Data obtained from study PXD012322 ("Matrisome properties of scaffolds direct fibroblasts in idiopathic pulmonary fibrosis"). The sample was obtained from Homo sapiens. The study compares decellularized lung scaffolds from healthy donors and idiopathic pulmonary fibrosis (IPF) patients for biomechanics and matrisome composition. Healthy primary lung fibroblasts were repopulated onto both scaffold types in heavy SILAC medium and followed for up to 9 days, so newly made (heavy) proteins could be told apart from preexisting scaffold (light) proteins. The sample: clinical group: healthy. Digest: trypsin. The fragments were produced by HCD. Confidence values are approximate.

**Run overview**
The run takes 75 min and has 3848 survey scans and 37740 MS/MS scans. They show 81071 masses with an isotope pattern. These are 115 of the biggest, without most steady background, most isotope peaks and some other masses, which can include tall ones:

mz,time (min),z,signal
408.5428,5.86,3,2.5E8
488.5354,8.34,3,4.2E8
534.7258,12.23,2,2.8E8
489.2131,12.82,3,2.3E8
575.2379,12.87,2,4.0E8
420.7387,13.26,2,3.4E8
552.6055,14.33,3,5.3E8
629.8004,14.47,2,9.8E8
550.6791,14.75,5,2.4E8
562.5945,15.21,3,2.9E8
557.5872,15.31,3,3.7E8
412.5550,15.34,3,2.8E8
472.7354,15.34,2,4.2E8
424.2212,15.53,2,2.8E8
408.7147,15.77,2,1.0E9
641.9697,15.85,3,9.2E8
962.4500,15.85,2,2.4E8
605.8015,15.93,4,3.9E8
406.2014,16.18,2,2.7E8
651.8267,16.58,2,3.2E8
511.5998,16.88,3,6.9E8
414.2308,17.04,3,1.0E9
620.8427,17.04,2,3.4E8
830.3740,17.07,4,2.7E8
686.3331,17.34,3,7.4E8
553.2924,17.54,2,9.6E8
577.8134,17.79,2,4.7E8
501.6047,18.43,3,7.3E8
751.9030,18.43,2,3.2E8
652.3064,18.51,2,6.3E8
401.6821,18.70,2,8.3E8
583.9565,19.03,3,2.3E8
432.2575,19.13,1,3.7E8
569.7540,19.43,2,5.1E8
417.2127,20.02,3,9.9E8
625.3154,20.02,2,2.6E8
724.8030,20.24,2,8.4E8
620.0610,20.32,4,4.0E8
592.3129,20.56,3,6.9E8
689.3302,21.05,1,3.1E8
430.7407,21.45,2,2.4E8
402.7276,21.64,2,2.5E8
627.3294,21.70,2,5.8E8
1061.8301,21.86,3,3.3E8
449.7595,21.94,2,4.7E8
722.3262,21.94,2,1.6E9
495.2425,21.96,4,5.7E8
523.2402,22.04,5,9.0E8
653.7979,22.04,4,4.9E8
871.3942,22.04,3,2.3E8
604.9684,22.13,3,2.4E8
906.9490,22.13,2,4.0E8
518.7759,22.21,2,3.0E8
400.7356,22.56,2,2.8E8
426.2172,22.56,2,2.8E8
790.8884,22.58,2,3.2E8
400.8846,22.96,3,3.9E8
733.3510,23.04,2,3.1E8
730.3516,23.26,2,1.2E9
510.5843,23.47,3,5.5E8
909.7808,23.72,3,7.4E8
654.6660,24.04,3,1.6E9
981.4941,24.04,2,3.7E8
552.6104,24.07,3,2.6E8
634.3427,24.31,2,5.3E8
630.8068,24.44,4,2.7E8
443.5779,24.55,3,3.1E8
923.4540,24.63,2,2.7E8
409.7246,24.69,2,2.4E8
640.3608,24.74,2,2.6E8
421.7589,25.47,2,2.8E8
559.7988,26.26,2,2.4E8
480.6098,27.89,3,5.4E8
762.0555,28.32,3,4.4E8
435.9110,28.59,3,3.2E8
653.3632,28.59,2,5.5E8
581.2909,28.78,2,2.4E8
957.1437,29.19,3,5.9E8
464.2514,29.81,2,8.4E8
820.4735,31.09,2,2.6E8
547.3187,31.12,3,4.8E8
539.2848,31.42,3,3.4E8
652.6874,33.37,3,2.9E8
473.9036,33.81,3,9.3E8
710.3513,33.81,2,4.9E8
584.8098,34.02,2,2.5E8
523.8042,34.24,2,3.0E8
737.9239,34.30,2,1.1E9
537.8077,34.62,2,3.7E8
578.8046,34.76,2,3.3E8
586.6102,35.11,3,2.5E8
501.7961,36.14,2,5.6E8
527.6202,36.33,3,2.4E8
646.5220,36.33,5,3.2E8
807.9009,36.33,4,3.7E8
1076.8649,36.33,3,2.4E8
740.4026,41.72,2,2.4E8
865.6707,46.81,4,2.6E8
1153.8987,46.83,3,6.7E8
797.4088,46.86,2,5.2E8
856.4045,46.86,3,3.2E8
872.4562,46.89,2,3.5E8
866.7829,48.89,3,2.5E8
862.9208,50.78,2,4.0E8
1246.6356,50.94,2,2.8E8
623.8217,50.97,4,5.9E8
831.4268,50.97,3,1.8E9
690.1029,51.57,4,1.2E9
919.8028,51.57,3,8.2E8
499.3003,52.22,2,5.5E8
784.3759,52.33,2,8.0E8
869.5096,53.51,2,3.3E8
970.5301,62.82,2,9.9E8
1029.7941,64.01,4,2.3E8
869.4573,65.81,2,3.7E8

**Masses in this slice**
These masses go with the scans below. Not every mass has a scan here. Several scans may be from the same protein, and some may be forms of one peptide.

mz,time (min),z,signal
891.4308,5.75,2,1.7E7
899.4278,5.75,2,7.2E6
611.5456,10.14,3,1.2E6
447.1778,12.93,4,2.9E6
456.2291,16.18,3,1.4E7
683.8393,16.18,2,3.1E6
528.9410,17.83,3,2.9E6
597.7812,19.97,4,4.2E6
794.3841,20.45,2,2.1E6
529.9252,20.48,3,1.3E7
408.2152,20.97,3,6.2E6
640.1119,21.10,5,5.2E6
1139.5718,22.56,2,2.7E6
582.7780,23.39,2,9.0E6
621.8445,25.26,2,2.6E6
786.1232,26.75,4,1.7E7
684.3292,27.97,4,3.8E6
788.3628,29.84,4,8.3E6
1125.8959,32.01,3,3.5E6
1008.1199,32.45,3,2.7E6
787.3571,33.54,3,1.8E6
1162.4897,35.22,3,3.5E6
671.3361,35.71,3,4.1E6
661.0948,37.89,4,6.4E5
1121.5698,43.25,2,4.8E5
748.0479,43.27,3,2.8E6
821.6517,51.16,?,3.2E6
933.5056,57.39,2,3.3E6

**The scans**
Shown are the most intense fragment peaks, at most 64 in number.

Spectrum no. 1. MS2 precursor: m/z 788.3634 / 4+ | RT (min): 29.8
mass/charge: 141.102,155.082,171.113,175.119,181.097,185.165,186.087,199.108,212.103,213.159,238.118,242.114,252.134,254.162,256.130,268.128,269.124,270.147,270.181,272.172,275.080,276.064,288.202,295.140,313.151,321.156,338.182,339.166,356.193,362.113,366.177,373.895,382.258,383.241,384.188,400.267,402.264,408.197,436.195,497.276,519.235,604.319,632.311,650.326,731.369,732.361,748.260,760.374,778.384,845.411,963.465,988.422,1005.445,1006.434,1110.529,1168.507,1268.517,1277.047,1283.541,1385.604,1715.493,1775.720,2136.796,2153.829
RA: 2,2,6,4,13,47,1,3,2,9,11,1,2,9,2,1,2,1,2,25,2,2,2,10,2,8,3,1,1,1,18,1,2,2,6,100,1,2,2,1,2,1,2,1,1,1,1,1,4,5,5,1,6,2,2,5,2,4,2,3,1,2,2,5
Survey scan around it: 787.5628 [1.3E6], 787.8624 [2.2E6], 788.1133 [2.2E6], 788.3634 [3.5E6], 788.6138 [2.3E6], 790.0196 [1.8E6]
Assignment: LVGGPTAPGSGHTIQGQFC(+57.02)DYC(+57.02)NSEDPRK with an M+2 precursor
How sure: high, 90%
Peak labels:
155.082  internal GP
171.113  internal PT-CO
181.097  internal PT-H2O
185.165  a2
186.087  internal QG
199.108  internal PT
212.103  internal GGP
213.159  b2
238.118  internal GPT-H2O
242.114  internal PGS
252.134  internal PTA-H2O
254.162  internal PR
256.130  internal GPT
270.147  internal PTA
270.181  b3
275.080  internal C(+57.02)N
276.064  internal C(+57.02)D
313.151  internal GGPT
362.113  internal C(+57.02)NS
382.258  y3-H2O
383.241  y3-NH3
400.267  y3
436.195  internal PGSGH
731.369  y6
845.411  y7
988.422  y8-NH3
1005.445  y8
1168.507  y9
1277.047  y22++
1283.541  y10
1775.720  y14

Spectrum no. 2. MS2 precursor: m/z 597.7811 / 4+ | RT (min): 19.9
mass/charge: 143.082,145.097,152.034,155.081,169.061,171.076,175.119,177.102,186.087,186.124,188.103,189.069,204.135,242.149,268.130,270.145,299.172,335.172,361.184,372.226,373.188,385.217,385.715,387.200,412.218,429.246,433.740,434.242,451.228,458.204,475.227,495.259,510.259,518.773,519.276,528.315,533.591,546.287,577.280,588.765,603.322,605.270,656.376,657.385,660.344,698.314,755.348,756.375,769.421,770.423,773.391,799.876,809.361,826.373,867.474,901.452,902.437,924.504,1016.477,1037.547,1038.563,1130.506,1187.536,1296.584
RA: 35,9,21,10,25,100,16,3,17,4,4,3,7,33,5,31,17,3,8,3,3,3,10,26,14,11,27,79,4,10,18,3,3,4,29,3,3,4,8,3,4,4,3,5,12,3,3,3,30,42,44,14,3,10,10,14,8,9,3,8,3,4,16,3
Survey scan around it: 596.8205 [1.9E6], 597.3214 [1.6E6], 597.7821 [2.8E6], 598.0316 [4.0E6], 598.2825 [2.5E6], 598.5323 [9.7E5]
Assignment: GQP(+15.99)GVMGFP(+15.99)GP(+15.99)KGNDGAP(+15.99)GKNGER
How sure: low, 60%
Alternatives: GQPGVM(+15.99)GFP(+15.99)GP(+15.99)KGNDGAP(+15.99)GKNGER (very low, 5%); GQP(+15.99)GVM(+15.99)GFP(+15.99)GPKGNDGAP(+15.99)GKNGER (very low, 5%)
Peak labels (first sequence):
169.061  b2-NH3
175.119  y1
186.087  b2
270.145  internal P(+15.99)GV
299.172  internal GP(+15.99)K
361.184  y3
387.200  y7++
412.218  internal P(+15.99)GP(+15.99)K
451.228  y9++
458.204  y4-NH3
475.227  y4
533.591  y16+++
603.322  y5
660.344  y6
773.391  y7
799.876  y16++
901.452  y9
1016.477  y10
1187.536  y12

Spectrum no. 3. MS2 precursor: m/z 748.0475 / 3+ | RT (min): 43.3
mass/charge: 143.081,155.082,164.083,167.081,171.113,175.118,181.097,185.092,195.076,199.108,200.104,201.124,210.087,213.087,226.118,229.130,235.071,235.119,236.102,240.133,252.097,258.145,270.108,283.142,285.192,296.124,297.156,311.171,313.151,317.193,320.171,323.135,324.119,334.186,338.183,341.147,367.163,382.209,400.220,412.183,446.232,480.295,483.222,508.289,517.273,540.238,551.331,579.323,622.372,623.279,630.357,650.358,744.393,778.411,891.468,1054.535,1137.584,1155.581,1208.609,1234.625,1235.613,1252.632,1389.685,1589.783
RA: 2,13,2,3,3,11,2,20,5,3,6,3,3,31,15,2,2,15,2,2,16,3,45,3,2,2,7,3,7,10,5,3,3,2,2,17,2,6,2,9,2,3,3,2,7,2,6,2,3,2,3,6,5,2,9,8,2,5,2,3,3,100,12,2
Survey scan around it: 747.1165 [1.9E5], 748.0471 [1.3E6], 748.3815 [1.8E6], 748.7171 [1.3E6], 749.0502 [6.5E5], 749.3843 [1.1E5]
Assignment: DPGAAAGLSLHPTYFNLAEAAR
How sure: very high, 99%
Peak labels:
143.081  internal AA
155.082  internal PG
171.113  internal GL
175.118  y1
181.097  internal PT-H2O
185.092  a2
195.076  b2-H2O
199.108  internal PT
200.104  internal GAA
201.124  internal LS
213.087  b2
226.118  internal PGA
229.130  y2-NH3
235.119  internal HP
240.133  internal GLS-H2O
252.097  b3-H2O
258.145  internal GLS
270.108  b3
297.156  internal PGAA
313.151  a4
317.193  y3
320.171  internal SLH-H2O
323.135  b4-H2O
338.183  internal SLH
341.147  b4
412.183  b5
446.232  y4
483.222  b6
517.273  y5
540.238  b7
623.279  internal PTYFN
630.357  y6
744.393  y7
891.468  y8
1054.535  y9
1137.584  y10-H2O
1155.581  y10
1234.625  y11-H2O
1235.613  y11-NH3
1252.632  y11
1389.685  y12

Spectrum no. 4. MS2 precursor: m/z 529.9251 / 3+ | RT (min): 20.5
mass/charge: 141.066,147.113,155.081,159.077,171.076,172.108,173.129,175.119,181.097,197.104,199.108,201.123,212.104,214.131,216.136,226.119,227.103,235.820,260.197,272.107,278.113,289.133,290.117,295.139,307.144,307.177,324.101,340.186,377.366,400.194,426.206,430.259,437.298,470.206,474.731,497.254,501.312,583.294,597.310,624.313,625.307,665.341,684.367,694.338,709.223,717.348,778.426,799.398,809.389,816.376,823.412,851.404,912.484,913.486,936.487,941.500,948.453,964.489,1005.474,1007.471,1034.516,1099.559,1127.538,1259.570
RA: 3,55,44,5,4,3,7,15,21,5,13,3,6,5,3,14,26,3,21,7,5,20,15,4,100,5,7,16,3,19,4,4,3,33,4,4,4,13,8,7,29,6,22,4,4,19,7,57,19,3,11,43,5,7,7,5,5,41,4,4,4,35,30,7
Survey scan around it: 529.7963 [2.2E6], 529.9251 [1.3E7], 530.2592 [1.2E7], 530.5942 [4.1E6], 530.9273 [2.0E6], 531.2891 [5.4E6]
Assignment: GPGEGRPQPELYC(+57.02)K
How sure: very high, 99%
Peak labels:
147.113  y1
155.081  b2
212.104  b3
289.133  y2-H2O
290.117  y2-NH3
307.144  y2
340.186  internal PEL
400.194  internal GEGR
470.206  y3
583.294  y4
624.313  y10++
717.348  y12++
809.389  y6
1005.474  b10

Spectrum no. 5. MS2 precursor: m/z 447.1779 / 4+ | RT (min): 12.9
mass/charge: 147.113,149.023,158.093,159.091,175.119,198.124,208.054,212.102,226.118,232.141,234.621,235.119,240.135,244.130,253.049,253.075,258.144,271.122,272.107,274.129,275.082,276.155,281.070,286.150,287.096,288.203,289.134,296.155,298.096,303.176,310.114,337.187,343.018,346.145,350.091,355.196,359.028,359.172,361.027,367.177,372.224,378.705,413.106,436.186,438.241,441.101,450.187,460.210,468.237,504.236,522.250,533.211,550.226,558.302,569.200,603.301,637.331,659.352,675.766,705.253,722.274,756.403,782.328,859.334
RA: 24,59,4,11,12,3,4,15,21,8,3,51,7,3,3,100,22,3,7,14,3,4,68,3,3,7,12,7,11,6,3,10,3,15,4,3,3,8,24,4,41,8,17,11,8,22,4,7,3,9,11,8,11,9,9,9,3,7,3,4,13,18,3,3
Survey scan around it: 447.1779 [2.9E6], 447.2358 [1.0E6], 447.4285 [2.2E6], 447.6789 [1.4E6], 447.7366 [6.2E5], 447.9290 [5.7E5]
Assignment: C(+39.99)HC(+57.02)KPNFHGDNC(+57.02)EK
How sure: moderate, 75%
Peak labels:
147.113  y1
253.075  a2
258.144  y2-H2O
276.155  y2
281.070  b2
287.096  internal GDN
310.114  internal HGD
359.172  internal PNF
413.106  a3
436.186  y3
441.101  b3
550.226  y4
569.200  b4
705.253  y6-NH3
722.274  y6
859.334  y7

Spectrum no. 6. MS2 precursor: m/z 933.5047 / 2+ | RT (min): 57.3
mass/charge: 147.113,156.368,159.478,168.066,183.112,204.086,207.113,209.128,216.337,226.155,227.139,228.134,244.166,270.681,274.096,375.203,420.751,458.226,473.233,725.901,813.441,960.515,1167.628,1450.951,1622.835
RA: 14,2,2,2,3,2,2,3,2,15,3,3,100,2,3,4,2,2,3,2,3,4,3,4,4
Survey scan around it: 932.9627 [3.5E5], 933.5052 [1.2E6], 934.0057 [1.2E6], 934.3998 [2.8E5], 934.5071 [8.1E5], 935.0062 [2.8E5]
Assignment: LFGKGTTVTVSSASPTSPK with an M+1 precursor
How sure: low, 50%
Peak labels:
147.113  y1
226.155  y2-H2O
227.139  y2-NH3
244.166  y2
960.515  y10

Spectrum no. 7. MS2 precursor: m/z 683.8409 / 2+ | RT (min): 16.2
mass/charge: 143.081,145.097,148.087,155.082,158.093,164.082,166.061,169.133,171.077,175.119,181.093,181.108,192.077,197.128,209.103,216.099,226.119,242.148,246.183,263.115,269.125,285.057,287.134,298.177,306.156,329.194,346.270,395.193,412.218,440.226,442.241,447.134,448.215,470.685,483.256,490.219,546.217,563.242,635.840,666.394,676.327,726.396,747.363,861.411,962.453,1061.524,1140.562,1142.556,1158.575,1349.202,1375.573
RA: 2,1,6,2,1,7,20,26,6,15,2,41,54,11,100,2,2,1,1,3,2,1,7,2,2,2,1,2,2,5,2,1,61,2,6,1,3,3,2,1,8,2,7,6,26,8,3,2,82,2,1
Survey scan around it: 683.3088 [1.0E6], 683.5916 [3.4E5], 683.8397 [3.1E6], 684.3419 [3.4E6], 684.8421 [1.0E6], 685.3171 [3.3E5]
Assignment: AHPVTNAIDGSER
How sure: very high, 99%
Peak labels:
158.093  y1-NH3
169.133  internal PV-CO
175.119  y1
181.108  a2
197.128  internal PV
209.103  b2
216.099  internal TN
287.134  y2-NH3
298.177  internal PVT
306.156  b3
412.218  internal PVTN
448.215  y4
483.256  internal PVTNA
546.217  y5-NH3
563.242  y5
676.327  y6
747.363  y7
861.411  y8
962.453  y9
1061.524  y10
1140.562  y11-H2O
1158.575  y11

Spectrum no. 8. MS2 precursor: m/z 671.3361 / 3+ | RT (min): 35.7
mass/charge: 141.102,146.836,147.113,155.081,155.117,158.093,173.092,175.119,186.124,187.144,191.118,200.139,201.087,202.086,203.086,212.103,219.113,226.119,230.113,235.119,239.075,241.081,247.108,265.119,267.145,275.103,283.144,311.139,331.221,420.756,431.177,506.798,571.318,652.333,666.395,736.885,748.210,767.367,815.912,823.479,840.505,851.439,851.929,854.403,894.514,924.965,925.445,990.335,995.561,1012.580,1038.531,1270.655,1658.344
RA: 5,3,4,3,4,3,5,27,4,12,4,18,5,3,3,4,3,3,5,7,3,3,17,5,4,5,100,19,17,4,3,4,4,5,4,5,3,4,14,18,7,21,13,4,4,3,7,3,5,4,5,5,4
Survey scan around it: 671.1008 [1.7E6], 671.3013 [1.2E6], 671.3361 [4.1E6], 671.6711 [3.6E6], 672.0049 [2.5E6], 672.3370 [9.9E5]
Assignment: EAADDKSVAKAAQEFFQR with an M+1 precursor
How sure: very low, 30%
Peak labels:
158.093  y1-NH3
173.092  a2
175.119  y1
201.087  b2
854.403  y6
925.445  y7

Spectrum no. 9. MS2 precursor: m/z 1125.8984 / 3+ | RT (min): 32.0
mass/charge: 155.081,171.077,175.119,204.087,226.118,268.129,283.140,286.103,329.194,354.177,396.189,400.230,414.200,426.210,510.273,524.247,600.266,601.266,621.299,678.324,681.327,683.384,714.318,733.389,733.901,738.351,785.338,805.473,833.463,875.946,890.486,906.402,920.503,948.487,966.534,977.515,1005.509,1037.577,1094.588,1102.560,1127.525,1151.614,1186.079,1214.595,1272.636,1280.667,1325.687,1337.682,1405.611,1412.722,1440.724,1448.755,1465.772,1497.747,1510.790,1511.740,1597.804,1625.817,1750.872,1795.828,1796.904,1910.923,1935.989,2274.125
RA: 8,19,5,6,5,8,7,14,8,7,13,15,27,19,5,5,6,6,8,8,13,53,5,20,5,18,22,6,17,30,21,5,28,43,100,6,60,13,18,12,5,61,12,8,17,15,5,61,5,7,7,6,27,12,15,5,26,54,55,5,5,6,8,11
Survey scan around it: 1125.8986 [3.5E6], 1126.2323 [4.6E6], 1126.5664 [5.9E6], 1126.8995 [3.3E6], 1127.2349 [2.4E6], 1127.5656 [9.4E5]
Assignment: DGPRGPTGPIGPP(+15.99)GPAGQP(+15.99)GDKGEGGAP(+15.99)GLP(+15.99)GIAGPR
How sure: moderate, 70%
Peak labels:
155.081  internal GP
171.077  internal P(+15.99)G
175.119  y1
226.118  internal GPA
268.129  internal GPP(+15.99)
283.140  internal GPAG
286.103  internal P(+15.99)GD
329.194  y3
354.177  internal PAGQ
396.189  internal P(+15.99)GPAG
400.230  y4
414.200  internal P(+15.99)GDK
426.210  b4
524.247  internal P(+15.99)GPAGQ
600.266  internal P(+15.99)GDKGE
681.327  b7
683.384  y7
733.389  y16++
738.351  b8
875.946  y19++
948.487  b10
966.534  y10
977.515  a11
1005.509  b11
1037.577  y11
1094.588  y12
1102.560  b12
1151.614  y13
1186.079  y26++
1214.595  y27++
1272.636  b14
1280.667  y14
1337.682  y15
1412.722  a16
1440.724  b16
1448.755  y16-NH3
1465.772  y16
1497.747  b17
1597.804  a18
1625.817  b18
1750.872  y19
1910.923  b21
2274.125  y25

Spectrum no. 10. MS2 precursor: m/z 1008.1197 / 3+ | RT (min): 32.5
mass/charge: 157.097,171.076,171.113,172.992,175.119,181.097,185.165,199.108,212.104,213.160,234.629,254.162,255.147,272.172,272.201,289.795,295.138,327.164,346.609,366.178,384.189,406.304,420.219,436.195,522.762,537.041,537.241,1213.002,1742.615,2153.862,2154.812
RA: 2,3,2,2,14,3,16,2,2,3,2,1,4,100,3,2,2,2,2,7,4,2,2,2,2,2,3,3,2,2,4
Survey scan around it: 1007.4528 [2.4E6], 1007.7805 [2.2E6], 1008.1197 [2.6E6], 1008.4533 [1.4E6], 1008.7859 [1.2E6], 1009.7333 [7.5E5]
Assignment: LVGGPTAPGSGHTIQGQFC(+57.02)DYC(+57.02)NSEDPR with an M+2 precursor
How sure: low, 60%
Peak labels:
157.097  internal VG
171.113  internal PT-CO
175.119  y1
181.097  internal PT-H2O
185.165  a2
199.108  internal PT
212.104  internal GGP
213.160  b2
254.162  y2-H2O
255.147  y2-NH3
272.172  y2
327.164  internal GPTA
436.195  internal PGSGH
537.241  internal PGSGHT
1213.002  y21++

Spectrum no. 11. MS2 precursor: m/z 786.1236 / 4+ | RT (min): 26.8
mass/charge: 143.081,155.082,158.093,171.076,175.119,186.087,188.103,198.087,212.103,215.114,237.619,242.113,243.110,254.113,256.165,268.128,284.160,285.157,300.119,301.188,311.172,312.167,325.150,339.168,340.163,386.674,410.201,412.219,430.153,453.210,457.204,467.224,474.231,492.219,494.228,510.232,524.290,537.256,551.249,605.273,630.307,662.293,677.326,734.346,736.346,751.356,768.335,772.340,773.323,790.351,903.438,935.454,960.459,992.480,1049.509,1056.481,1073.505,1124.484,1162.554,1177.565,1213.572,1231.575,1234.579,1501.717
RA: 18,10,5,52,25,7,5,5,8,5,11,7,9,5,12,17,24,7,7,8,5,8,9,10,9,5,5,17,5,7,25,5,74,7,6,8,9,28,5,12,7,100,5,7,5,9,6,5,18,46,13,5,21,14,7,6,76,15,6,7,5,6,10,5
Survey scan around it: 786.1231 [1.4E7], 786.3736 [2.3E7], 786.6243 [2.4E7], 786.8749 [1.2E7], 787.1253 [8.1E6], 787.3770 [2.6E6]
Assignment: GGAGPP(+15.99)GPEGGKGAAGPP(+15.99)GPP(+15.99)GAAGTP(+15.99)GLQGMP(+15.99)GER
How sure: very low, 35%
Peak labels:
143.081  internal AA
155.082  internal GP
158.093  a3
171.076  internal P(+15.99)G
175.119  y1
186.087  b3
215.114  a4
237.619  y4++
242.113  internal P(+15.99)GA
243.110  b4
268.128  internal GPP(+15.99)
284.160  internal P(+15.99)GL
300.119  internal P(+15.99)GE
312.167  a5
325.150  internal GPP(+15.99)G
339.168  internal AGPP(+15.99)
340.163  b5
386.674  y7-H2O++
410.201  internal PP(+15.99)GAA
412.219  internal P(+15.99)GLQ
453.210  b6
457.204  y4-NH3
467.224  internal PP(+15.99)GAAG
474.231  y4
492.219  b7-H2O
494.228  internal PP(+15.99)GPE
510.232  b7
537.256  y10++
551.249  internal PP(+15.99)GPEG
605.273  y5
662.293  y6
751.356  b19++
772.340  y7-H2O
773.323  y7-NH3
790.351  y7
903.438  y8
960.459  y9
1056.481  y10-NH3
1073.505  y10
1177.565  b15
1213.572  y12-H2O
1231.575  y12
1234.579  b16
1501.717  b19

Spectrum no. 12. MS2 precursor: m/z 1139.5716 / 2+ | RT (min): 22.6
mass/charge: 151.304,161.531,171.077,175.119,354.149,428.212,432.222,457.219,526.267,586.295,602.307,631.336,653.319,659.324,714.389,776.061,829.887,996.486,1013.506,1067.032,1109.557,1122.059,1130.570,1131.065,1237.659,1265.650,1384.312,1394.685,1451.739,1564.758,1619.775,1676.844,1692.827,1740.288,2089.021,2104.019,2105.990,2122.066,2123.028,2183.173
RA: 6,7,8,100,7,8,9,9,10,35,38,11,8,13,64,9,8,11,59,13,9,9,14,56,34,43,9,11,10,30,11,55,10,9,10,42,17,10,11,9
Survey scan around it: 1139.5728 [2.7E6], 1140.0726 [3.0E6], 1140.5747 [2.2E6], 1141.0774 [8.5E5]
Assignment: GAP(+15.99)GFRGPAGPNGIP(+15.99)GEKGPAGER
How sure: very low, 35%
Peak labels:
171.077  internal P(+15.99)G
175.119  y1
428.212  internal P(+15.99)GEK
432.222  y4
586.295  y6
602.307  b6
631.336  a7
659.324  b7
714.389  y7
996.486  y10-NH3
1013.506  y10
1067.032  y22-NH3++
1109.557  y11-NH3
1130.570  prec-H2O++
1131.065  prec-NH3++
1265.650  b14
1394.685  y14
1451.739  y15
1564.758  b17
1676.844  y18
1692.827  b18
2104.019  b23

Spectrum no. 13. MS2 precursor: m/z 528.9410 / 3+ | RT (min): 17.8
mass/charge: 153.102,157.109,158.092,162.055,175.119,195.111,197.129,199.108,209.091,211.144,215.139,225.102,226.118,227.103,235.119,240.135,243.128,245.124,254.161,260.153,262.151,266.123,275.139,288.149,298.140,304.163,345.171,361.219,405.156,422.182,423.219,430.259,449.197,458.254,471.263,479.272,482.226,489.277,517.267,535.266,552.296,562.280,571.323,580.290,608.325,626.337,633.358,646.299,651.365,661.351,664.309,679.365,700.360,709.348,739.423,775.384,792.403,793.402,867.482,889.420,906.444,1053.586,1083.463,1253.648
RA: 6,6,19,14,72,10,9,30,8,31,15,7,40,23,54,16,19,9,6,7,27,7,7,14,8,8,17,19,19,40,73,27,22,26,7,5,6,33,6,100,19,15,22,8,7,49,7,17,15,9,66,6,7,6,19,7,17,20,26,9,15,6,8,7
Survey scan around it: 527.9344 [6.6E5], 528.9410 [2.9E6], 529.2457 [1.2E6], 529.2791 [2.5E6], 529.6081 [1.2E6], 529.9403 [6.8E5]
Assignment: RM(+15.99)YIVNKEIC(+57.02)SR
How sure: very high, 99%
Peak labels:
157.109  y1-H2O
158.092  y1-NH3
175.119  y1
225.102  b3-H2O++
245.124  y2-NH3
262.151  y2
405.156  y3-NH3
422.182  y3
449.197  b3-H2O
535.266  y4
552.296  a4
562.280  b4-H2O
580.290  b4
646.299  y5-H2O
651.365  a5
661.351  b5-H2O
664.309  y5
679.365  b5
775.384  b6-H2O
792.403  y6
793.402  b6
889.420  y7-NH3
906.444  y7
Likely interfering peptide: HPPEASVQIHQVSR (3+, m/z 528.95): b2 235.119, y3 361.219, y4 489.277, y5 626.337, y6 739.423, y7 867.482, y9 1053.586

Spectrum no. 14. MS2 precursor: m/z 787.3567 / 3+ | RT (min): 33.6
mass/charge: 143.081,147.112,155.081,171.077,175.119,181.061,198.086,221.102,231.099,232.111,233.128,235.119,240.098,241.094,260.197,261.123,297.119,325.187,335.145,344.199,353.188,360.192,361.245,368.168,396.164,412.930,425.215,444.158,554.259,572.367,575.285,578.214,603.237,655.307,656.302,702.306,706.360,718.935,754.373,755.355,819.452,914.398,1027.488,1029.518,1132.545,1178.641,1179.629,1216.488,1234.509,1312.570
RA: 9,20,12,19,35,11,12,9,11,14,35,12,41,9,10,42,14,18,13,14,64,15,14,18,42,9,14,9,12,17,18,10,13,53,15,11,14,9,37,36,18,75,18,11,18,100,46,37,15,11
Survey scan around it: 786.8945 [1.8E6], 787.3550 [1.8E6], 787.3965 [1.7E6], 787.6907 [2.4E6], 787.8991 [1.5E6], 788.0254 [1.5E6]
Assignment: EANM(+15.99)AVTRDDDVLC(+57.02)VTEYSR
How sure: high, 90%
Peak labels:
175.119  y1
297.119  b3-H2O
425.215  y3
444.158  b4-H2O
554.259  y4
655.307  y5
754.373  y6
914.398  y7
1027.488  y8
1216.488  b11-H2O
1234.509  b11

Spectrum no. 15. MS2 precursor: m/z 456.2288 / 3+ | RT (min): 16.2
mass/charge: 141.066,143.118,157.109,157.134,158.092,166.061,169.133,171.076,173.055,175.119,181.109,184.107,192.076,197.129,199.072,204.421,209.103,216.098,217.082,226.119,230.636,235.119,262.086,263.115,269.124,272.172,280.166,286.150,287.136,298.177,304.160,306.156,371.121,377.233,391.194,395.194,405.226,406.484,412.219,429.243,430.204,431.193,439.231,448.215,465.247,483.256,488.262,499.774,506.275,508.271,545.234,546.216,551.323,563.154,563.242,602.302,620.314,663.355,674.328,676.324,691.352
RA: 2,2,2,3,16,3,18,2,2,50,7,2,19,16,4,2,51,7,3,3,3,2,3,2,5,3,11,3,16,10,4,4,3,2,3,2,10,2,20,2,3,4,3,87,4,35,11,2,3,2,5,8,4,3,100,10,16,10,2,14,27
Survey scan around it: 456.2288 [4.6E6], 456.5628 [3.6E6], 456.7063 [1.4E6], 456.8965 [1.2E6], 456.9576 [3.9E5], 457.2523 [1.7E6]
Same neutral mass as scan 7, in a different charge state and at about the same time. Recurring here: scan 7's b2, b3, y1, y4, y5 and y6.
Assignment: AHPVTNAIDGSER
How sure: very high, 99%
Peak labels:
157.109  y1-H2O
158.092  y1-NH3
169.133  internal PV-CO
173.055  internal DG
175.119  y1
181.109  a2
197.129  internal PV
199.072  internal SE-H2O
209.103  b2
216.098  y4-NH3++
217.082  internal SE
235.119  internal HP
280.166  internal PVT-H2O
286.150  y2-H2O
287.136  y2-NH3
298.177  internal PVT
304.160  y2
306.156  b3
391.194  y3
405.226  b4
412.219  internal PVTN
430.204  y4-H2O
431.193  y4-NH3
448.215  y4
483.256  internal PVTNA
488.262  b5-H2O
506.275  b5
545.234  y5-H2O
546.216  y5-NH3
563.242  y5
602.302  b6-H2O
620.314  b6
663.355  a7
674.328  b7-NH3
676.324  y6
691.352  b7

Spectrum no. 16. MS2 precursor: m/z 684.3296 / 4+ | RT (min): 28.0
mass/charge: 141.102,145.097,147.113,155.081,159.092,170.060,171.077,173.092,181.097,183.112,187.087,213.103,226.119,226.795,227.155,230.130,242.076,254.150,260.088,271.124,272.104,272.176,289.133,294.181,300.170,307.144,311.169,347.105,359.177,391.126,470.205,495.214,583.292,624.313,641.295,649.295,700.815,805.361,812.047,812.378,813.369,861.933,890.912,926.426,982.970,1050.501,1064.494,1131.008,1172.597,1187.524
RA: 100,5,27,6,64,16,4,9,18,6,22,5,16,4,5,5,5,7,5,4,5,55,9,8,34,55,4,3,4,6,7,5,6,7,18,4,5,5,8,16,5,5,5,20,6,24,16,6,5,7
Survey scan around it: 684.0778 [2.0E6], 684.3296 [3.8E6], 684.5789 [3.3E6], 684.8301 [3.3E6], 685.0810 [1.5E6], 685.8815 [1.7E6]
Assignment: IWATATC(+57.02)GERGPGEGRPQPELYC(+57.02)K with an M+1 precursor
How sure: high, 90%
Peak labels:
147.113  y1
159.092  immonium W
272.176  a2
289.133  y2-H2O
300.170  b2
307.144  y2
347.105  internal C(+57.02)GE
470.205  y3
583.292  y4
624.313  y10++
812.047  y22+++
812.378  y22+++ isotope
1172.597  y9-H2O

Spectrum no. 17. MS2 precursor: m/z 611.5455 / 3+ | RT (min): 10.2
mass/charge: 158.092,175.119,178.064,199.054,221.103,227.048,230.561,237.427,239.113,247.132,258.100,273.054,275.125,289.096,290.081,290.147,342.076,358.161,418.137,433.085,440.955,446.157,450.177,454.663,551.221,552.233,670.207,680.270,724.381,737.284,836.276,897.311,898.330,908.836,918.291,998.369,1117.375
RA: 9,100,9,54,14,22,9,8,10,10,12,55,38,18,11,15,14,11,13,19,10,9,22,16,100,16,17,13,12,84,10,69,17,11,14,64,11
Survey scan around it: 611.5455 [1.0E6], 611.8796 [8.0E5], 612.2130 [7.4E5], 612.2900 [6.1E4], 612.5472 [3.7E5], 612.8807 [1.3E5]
Assignment: C(+39.99)EC(+57.02)QHHTC(+57.02)GETC(+57.02)DR
How sure: moderate, 75%
Peak labels:
158.092  y1-NH3
175.119  y1
221.103  internal HT-H2O
239.113  internal HT
247.132  internal HH-CO
273.054  b2
275.125  internal HH
289.096  internal C(+57.02)Q
290.081  internal EC(+57.02)
290.147  y2
418.137  b6++
433.085  b3
450.177  y3
551.221  y4
680.270  y5
737.284  y6
897.311  y7
918.291  b7-H2O
998.369  y8

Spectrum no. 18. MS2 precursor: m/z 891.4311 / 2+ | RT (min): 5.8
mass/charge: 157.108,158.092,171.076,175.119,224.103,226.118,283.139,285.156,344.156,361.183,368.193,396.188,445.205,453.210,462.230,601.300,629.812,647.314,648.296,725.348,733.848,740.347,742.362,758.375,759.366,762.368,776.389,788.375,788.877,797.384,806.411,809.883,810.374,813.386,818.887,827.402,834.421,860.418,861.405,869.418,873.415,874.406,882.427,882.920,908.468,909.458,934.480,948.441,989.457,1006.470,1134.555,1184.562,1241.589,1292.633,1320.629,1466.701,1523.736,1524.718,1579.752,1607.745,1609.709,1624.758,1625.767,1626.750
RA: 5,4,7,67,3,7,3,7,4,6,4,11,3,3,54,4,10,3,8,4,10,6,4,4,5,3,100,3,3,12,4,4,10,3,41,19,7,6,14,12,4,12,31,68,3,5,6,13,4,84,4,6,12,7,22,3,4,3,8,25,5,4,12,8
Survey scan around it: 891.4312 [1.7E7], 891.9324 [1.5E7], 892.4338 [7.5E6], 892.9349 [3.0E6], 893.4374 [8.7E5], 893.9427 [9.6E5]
Assignment: GAP(+15.99)GPQGPRGDKGETGER
How sure: moderate, 75%
Peak labels:
157.108  y1-H2O
158.092  y1-NH3
171.076  internal P(+15.99)G
175.119  y1
224.103  b3-H2O
226.118  internal PQ
283.139  internal GPQ
344.156  y3-NH3
361.183  y3
368.193  a5
396.188  b5
445.205  y4-NH3
453.210  internal P(+15.99)GPQG
462.230  y4
601.300  y11++
629.812  y12++
648.296  y6
733.848  y14-NH3++
742.362  y14++
758.375  y7-H2O
759.366  y7-NH3
762.368  y15-NH3++
776.389  y7
818.887  y16-NH3++
827.402  y16++
834.421  b9
882.427  prec-H2O++
882.920  prec-NH3++
948.441  y9
1006.470  b11
1134.555  b12
1184.562  y11-NH3
1241.589  y12-NH3
1292.633  a14
1320.629  b14
1466.701  y14-NH3
1579.752  a17
1607.745  b17

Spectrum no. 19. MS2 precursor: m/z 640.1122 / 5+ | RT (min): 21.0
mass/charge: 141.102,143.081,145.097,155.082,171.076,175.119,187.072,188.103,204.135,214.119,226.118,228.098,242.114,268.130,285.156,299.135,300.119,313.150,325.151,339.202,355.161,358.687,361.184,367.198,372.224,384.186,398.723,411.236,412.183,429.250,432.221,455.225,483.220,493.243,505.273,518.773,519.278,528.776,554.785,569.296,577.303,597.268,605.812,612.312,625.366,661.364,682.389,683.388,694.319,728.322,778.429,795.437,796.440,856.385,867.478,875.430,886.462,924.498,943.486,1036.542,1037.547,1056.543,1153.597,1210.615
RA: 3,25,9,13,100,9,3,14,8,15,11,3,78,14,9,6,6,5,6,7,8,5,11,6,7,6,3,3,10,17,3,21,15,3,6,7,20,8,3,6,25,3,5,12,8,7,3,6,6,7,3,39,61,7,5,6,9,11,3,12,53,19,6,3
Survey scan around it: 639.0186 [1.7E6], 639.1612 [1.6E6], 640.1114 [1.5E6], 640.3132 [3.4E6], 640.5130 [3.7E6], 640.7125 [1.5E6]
Assignment: unidentified

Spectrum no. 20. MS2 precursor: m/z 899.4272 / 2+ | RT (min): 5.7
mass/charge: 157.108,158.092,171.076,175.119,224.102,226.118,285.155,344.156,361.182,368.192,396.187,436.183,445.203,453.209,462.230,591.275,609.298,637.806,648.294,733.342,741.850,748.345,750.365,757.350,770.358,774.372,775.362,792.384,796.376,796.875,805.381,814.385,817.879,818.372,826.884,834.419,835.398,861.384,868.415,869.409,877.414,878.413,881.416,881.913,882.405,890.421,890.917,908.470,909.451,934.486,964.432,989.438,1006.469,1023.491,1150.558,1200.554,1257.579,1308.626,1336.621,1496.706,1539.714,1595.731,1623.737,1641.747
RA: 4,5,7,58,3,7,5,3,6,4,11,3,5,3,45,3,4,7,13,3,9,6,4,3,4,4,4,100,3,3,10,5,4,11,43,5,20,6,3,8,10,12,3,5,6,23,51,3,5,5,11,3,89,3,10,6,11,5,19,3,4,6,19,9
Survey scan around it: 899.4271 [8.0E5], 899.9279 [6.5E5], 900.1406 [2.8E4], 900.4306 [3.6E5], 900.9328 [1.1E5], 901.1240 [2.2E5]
Assignment: unidentified

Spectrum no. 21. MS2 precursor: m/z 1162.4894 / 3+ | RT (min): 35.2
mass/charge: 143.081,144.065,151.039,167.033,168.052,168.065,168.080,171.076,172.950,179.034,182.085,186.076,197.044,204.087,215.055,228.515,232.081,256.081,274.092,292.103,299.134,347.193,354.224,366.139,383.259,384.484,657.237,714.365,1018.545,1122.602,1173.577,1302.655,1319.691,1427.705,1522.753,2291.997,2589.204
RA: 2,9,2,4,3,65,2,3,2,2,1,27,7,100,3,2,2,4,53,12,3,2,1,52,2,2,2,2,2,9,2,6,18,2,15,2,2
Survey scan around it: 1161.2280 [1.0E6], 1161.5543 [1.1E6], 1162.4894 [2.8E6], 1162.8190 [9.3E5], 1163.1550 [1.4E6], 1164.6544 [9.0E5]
Assignment: no peptide assigned

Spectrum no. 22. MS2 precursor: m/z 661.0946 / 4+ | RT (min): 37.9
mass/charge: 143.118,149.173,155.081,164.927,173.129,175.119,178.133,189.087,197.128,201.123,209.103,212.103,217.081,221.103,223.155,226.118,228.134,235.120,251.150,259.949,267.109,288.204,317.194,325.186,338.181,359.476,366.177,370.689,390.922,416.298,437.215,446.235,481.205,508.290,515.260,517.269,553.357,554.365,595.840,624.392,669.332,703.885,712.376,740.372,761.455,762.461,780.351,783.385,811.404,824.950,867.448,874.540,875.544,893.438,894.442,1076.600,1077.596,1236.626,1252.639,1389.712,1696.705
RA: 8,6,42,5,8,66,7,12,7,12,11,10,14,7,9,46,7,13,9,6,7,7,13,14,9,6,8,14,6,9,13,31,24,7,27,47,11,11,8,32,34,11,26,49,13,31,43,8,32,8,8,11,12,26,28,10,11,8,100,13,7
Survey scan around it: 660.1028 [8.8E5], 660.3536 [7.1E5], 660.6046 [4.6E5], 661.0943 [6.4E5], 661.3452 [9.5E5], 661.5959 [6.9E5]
Against scan 3, this peptide measures about 399.23 Da heavier. Recurring here: that scan's y1, y3, y4, y5 and y11. Shifted by that mass: that scan's b3 to 669.332 (b7 here), b4 to 740.372 (b8 here), b5 to 811.404 (b9 here).
Assignment: ATARDPGAAAGLSLHPTYFNLAEAAR
How sure: high, 90%
Peak labels:
155.081  b2-H2O
173.129  internal LS-CO
175.119  y1
201.123  internal LS
223.155  internal LH-CO
226.118  b3-H2O
228.134  internal NL
235.120  internal HP
251.150  internal LH
317.194  y3
338.181  internal SLH
370.689  b8++
446.235  y4
515.260  b5
517.269  y5
669.332  b7
712.376  a8
740.372  b8
811.404  b9
867.448  b18-NH3++
1252.639  y11
1389.712  b15

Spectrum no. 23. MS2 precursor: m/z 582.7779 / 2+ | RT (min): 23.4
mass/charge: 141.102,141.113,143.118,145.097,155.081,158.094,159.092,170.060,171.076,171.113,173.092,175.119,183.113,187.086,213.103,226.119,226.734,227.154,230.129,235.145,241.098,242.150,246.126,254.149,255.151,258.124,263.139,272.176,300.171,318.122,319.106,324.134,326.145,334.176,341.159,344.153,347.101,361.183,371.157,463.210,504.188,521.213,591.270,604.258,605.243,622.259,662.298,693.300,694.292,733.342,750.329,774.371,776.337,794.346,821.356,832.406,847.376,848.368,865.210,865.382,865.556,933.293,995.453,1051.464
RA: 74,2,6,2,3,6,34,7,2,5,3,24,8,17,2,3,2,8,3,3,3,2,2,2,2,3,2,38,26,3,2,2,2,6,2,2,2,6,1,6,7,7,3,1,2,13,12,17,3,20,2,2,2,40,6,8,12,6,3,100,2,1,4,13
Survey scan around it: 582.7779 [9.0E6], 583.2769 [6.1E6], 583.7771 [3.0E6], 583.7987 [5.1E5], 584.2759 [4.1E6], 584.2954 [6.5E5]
Assignment: IWATATC(+57.02)GER
How sure: very high, 99%
Peak labels:
145.097  internal AT-CO
155.081  internal AT-H2O
158.094  y1-NH3
159.092  immonium W
173.092  internal AT
175.119  y1
230.129  internal WA-CO
258.124  internal WA
272.176  a2
300.171  b2
319.106  internal TC(+57.02)G
344.153  y3-NH3
347.101  internal C(+57.02)GE
361.183  y3
504.188  y4-NH3
521.213  y4
622.259  y5
693.300  y6
776.337  y7-H2O
794.346  y7
847.376  y8-H2O
865.382  y8
1051.464  y9
Likely interfering peptide: GLYVAAQGAC(+57.02)R (2+, m/z 583.30): b2 171.113, b3 334.176, y4 463.210, y5 591.270, y7 733.342, y8 832.406

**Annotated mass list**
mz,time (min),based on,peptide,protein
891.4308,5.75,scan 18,GAP(+15.99)GPQGPRGDKGETGER (uncertain),"COL3A1, if the peptide is right"
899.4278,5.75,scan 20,unassigned,-
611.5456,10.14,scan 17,C(+39.99)EC(+57.02)QHHTC(+57.02)GETC(+57.02)DR (uncertain),"LAMA3, if the peptide is right"
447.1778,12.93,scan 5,C(+39.99)HC(+57.02)KPNFHGDNC(+57.02)EK (uncertain),"LAMA3, if the peptide is right"
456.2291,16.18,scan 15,AHPVTNAIDGSER,LAMA3
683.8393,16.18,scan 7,AHPVTNAIDGSER,LAMA3
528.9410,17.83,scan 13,RM(+15.99)YIVNKEIC(+57.02)SR,MFAP5
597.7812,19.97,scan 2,GQP(+15.99)GVMGFP(+15.99)GP(+15.99)KGNDGAP(+15.99)GKNGER (uncertain),"COL3A1, if the peptide is right"
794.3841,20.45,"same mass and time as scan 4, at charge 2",GPGEGRPQPELYC(+57.02)K,LAMA3
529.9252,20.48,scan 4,GPGEGRPQPELYC(+57.02)K,LAMA3
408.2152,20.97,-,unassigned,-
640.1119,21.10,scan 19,unassigned,-
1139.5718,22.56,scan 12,GAP(+15.99)GFRGPAGPNGIP(+15.99)GEKGPAGER (only a guess),"COL3A1, if the peptide is right"
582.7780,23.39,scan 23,IWATATC(+57.02)GER,LAMA3
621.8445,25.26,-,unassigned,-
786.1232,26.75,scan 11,GGAGPP(+15.99)GPEGGKGAAGPP(+15.99)GPP(+15.99)GAAGTP(+15.99)GLQGMP(+15.99)GER (only a guess),"COL3A1, if the peptide is right"
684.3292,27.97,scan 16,IWATATC(+57.02)GERGPGEGRPQPELYC(+57.02)K with an M+1 precursor,LAMA3
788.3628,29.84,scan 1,LVGGPTAPGSGHTIQGQFC(+57.02)DYC(+57.02)NSEDPRK with an M+2 precursor,LAMA3
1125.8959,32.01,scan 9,DGPRGPTGPIGPP(+15.99)GPAGQP(+15.99)GDKGEGGAP(+15.99)GLP(+15.99)GIAGPR (uncertain),"COL3A1, if the peptide is right"
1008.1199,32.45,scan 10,LVGGPTAPGSGHTIQGQFC(+57.02)DYC(+57.02)NSEDPR with an M+2 precursor (uncertain),"LAMA3, if the peptide is right"
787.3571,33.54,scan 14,EANM(+15.99)AVTRDDDVLC(+57.02)VTEYSR,LAMA3
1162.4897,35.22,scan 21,unassigned,-
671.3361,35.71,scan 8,EAADDKSVAKAAQEFFQR with an M+1 precursor (only a guess),-
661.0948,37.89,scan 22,ATARDPGAAAGLSLHPTYFNLAEAAR,LAMA3
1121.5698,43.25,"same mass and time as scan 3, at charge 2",DPGAAAGLSLHPTYFNLAEAAR,LAMA3
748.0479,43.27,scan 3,DPGAAAGLSLHPTYFNLAEAAR,LAMA3
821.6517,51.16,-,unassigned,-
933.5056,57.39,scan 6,LFGKGTTVTVSSASPTSPK with an M+1 precursor (only a guess),"Immunoglobulin alpha-2 heavy chain (P0DOX2), if the peptide is right"

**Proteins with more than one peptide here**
- Scans 1, 3, 4, 7, 14, 15, 16, 22 and 23: 8 peptides of Laminin subunit alpha-3 (LAMA3, Q16787). These scans cover residues 34-125 and 201-220 of its 3333 residues. Scans 5, 10 and 17 may belong here too.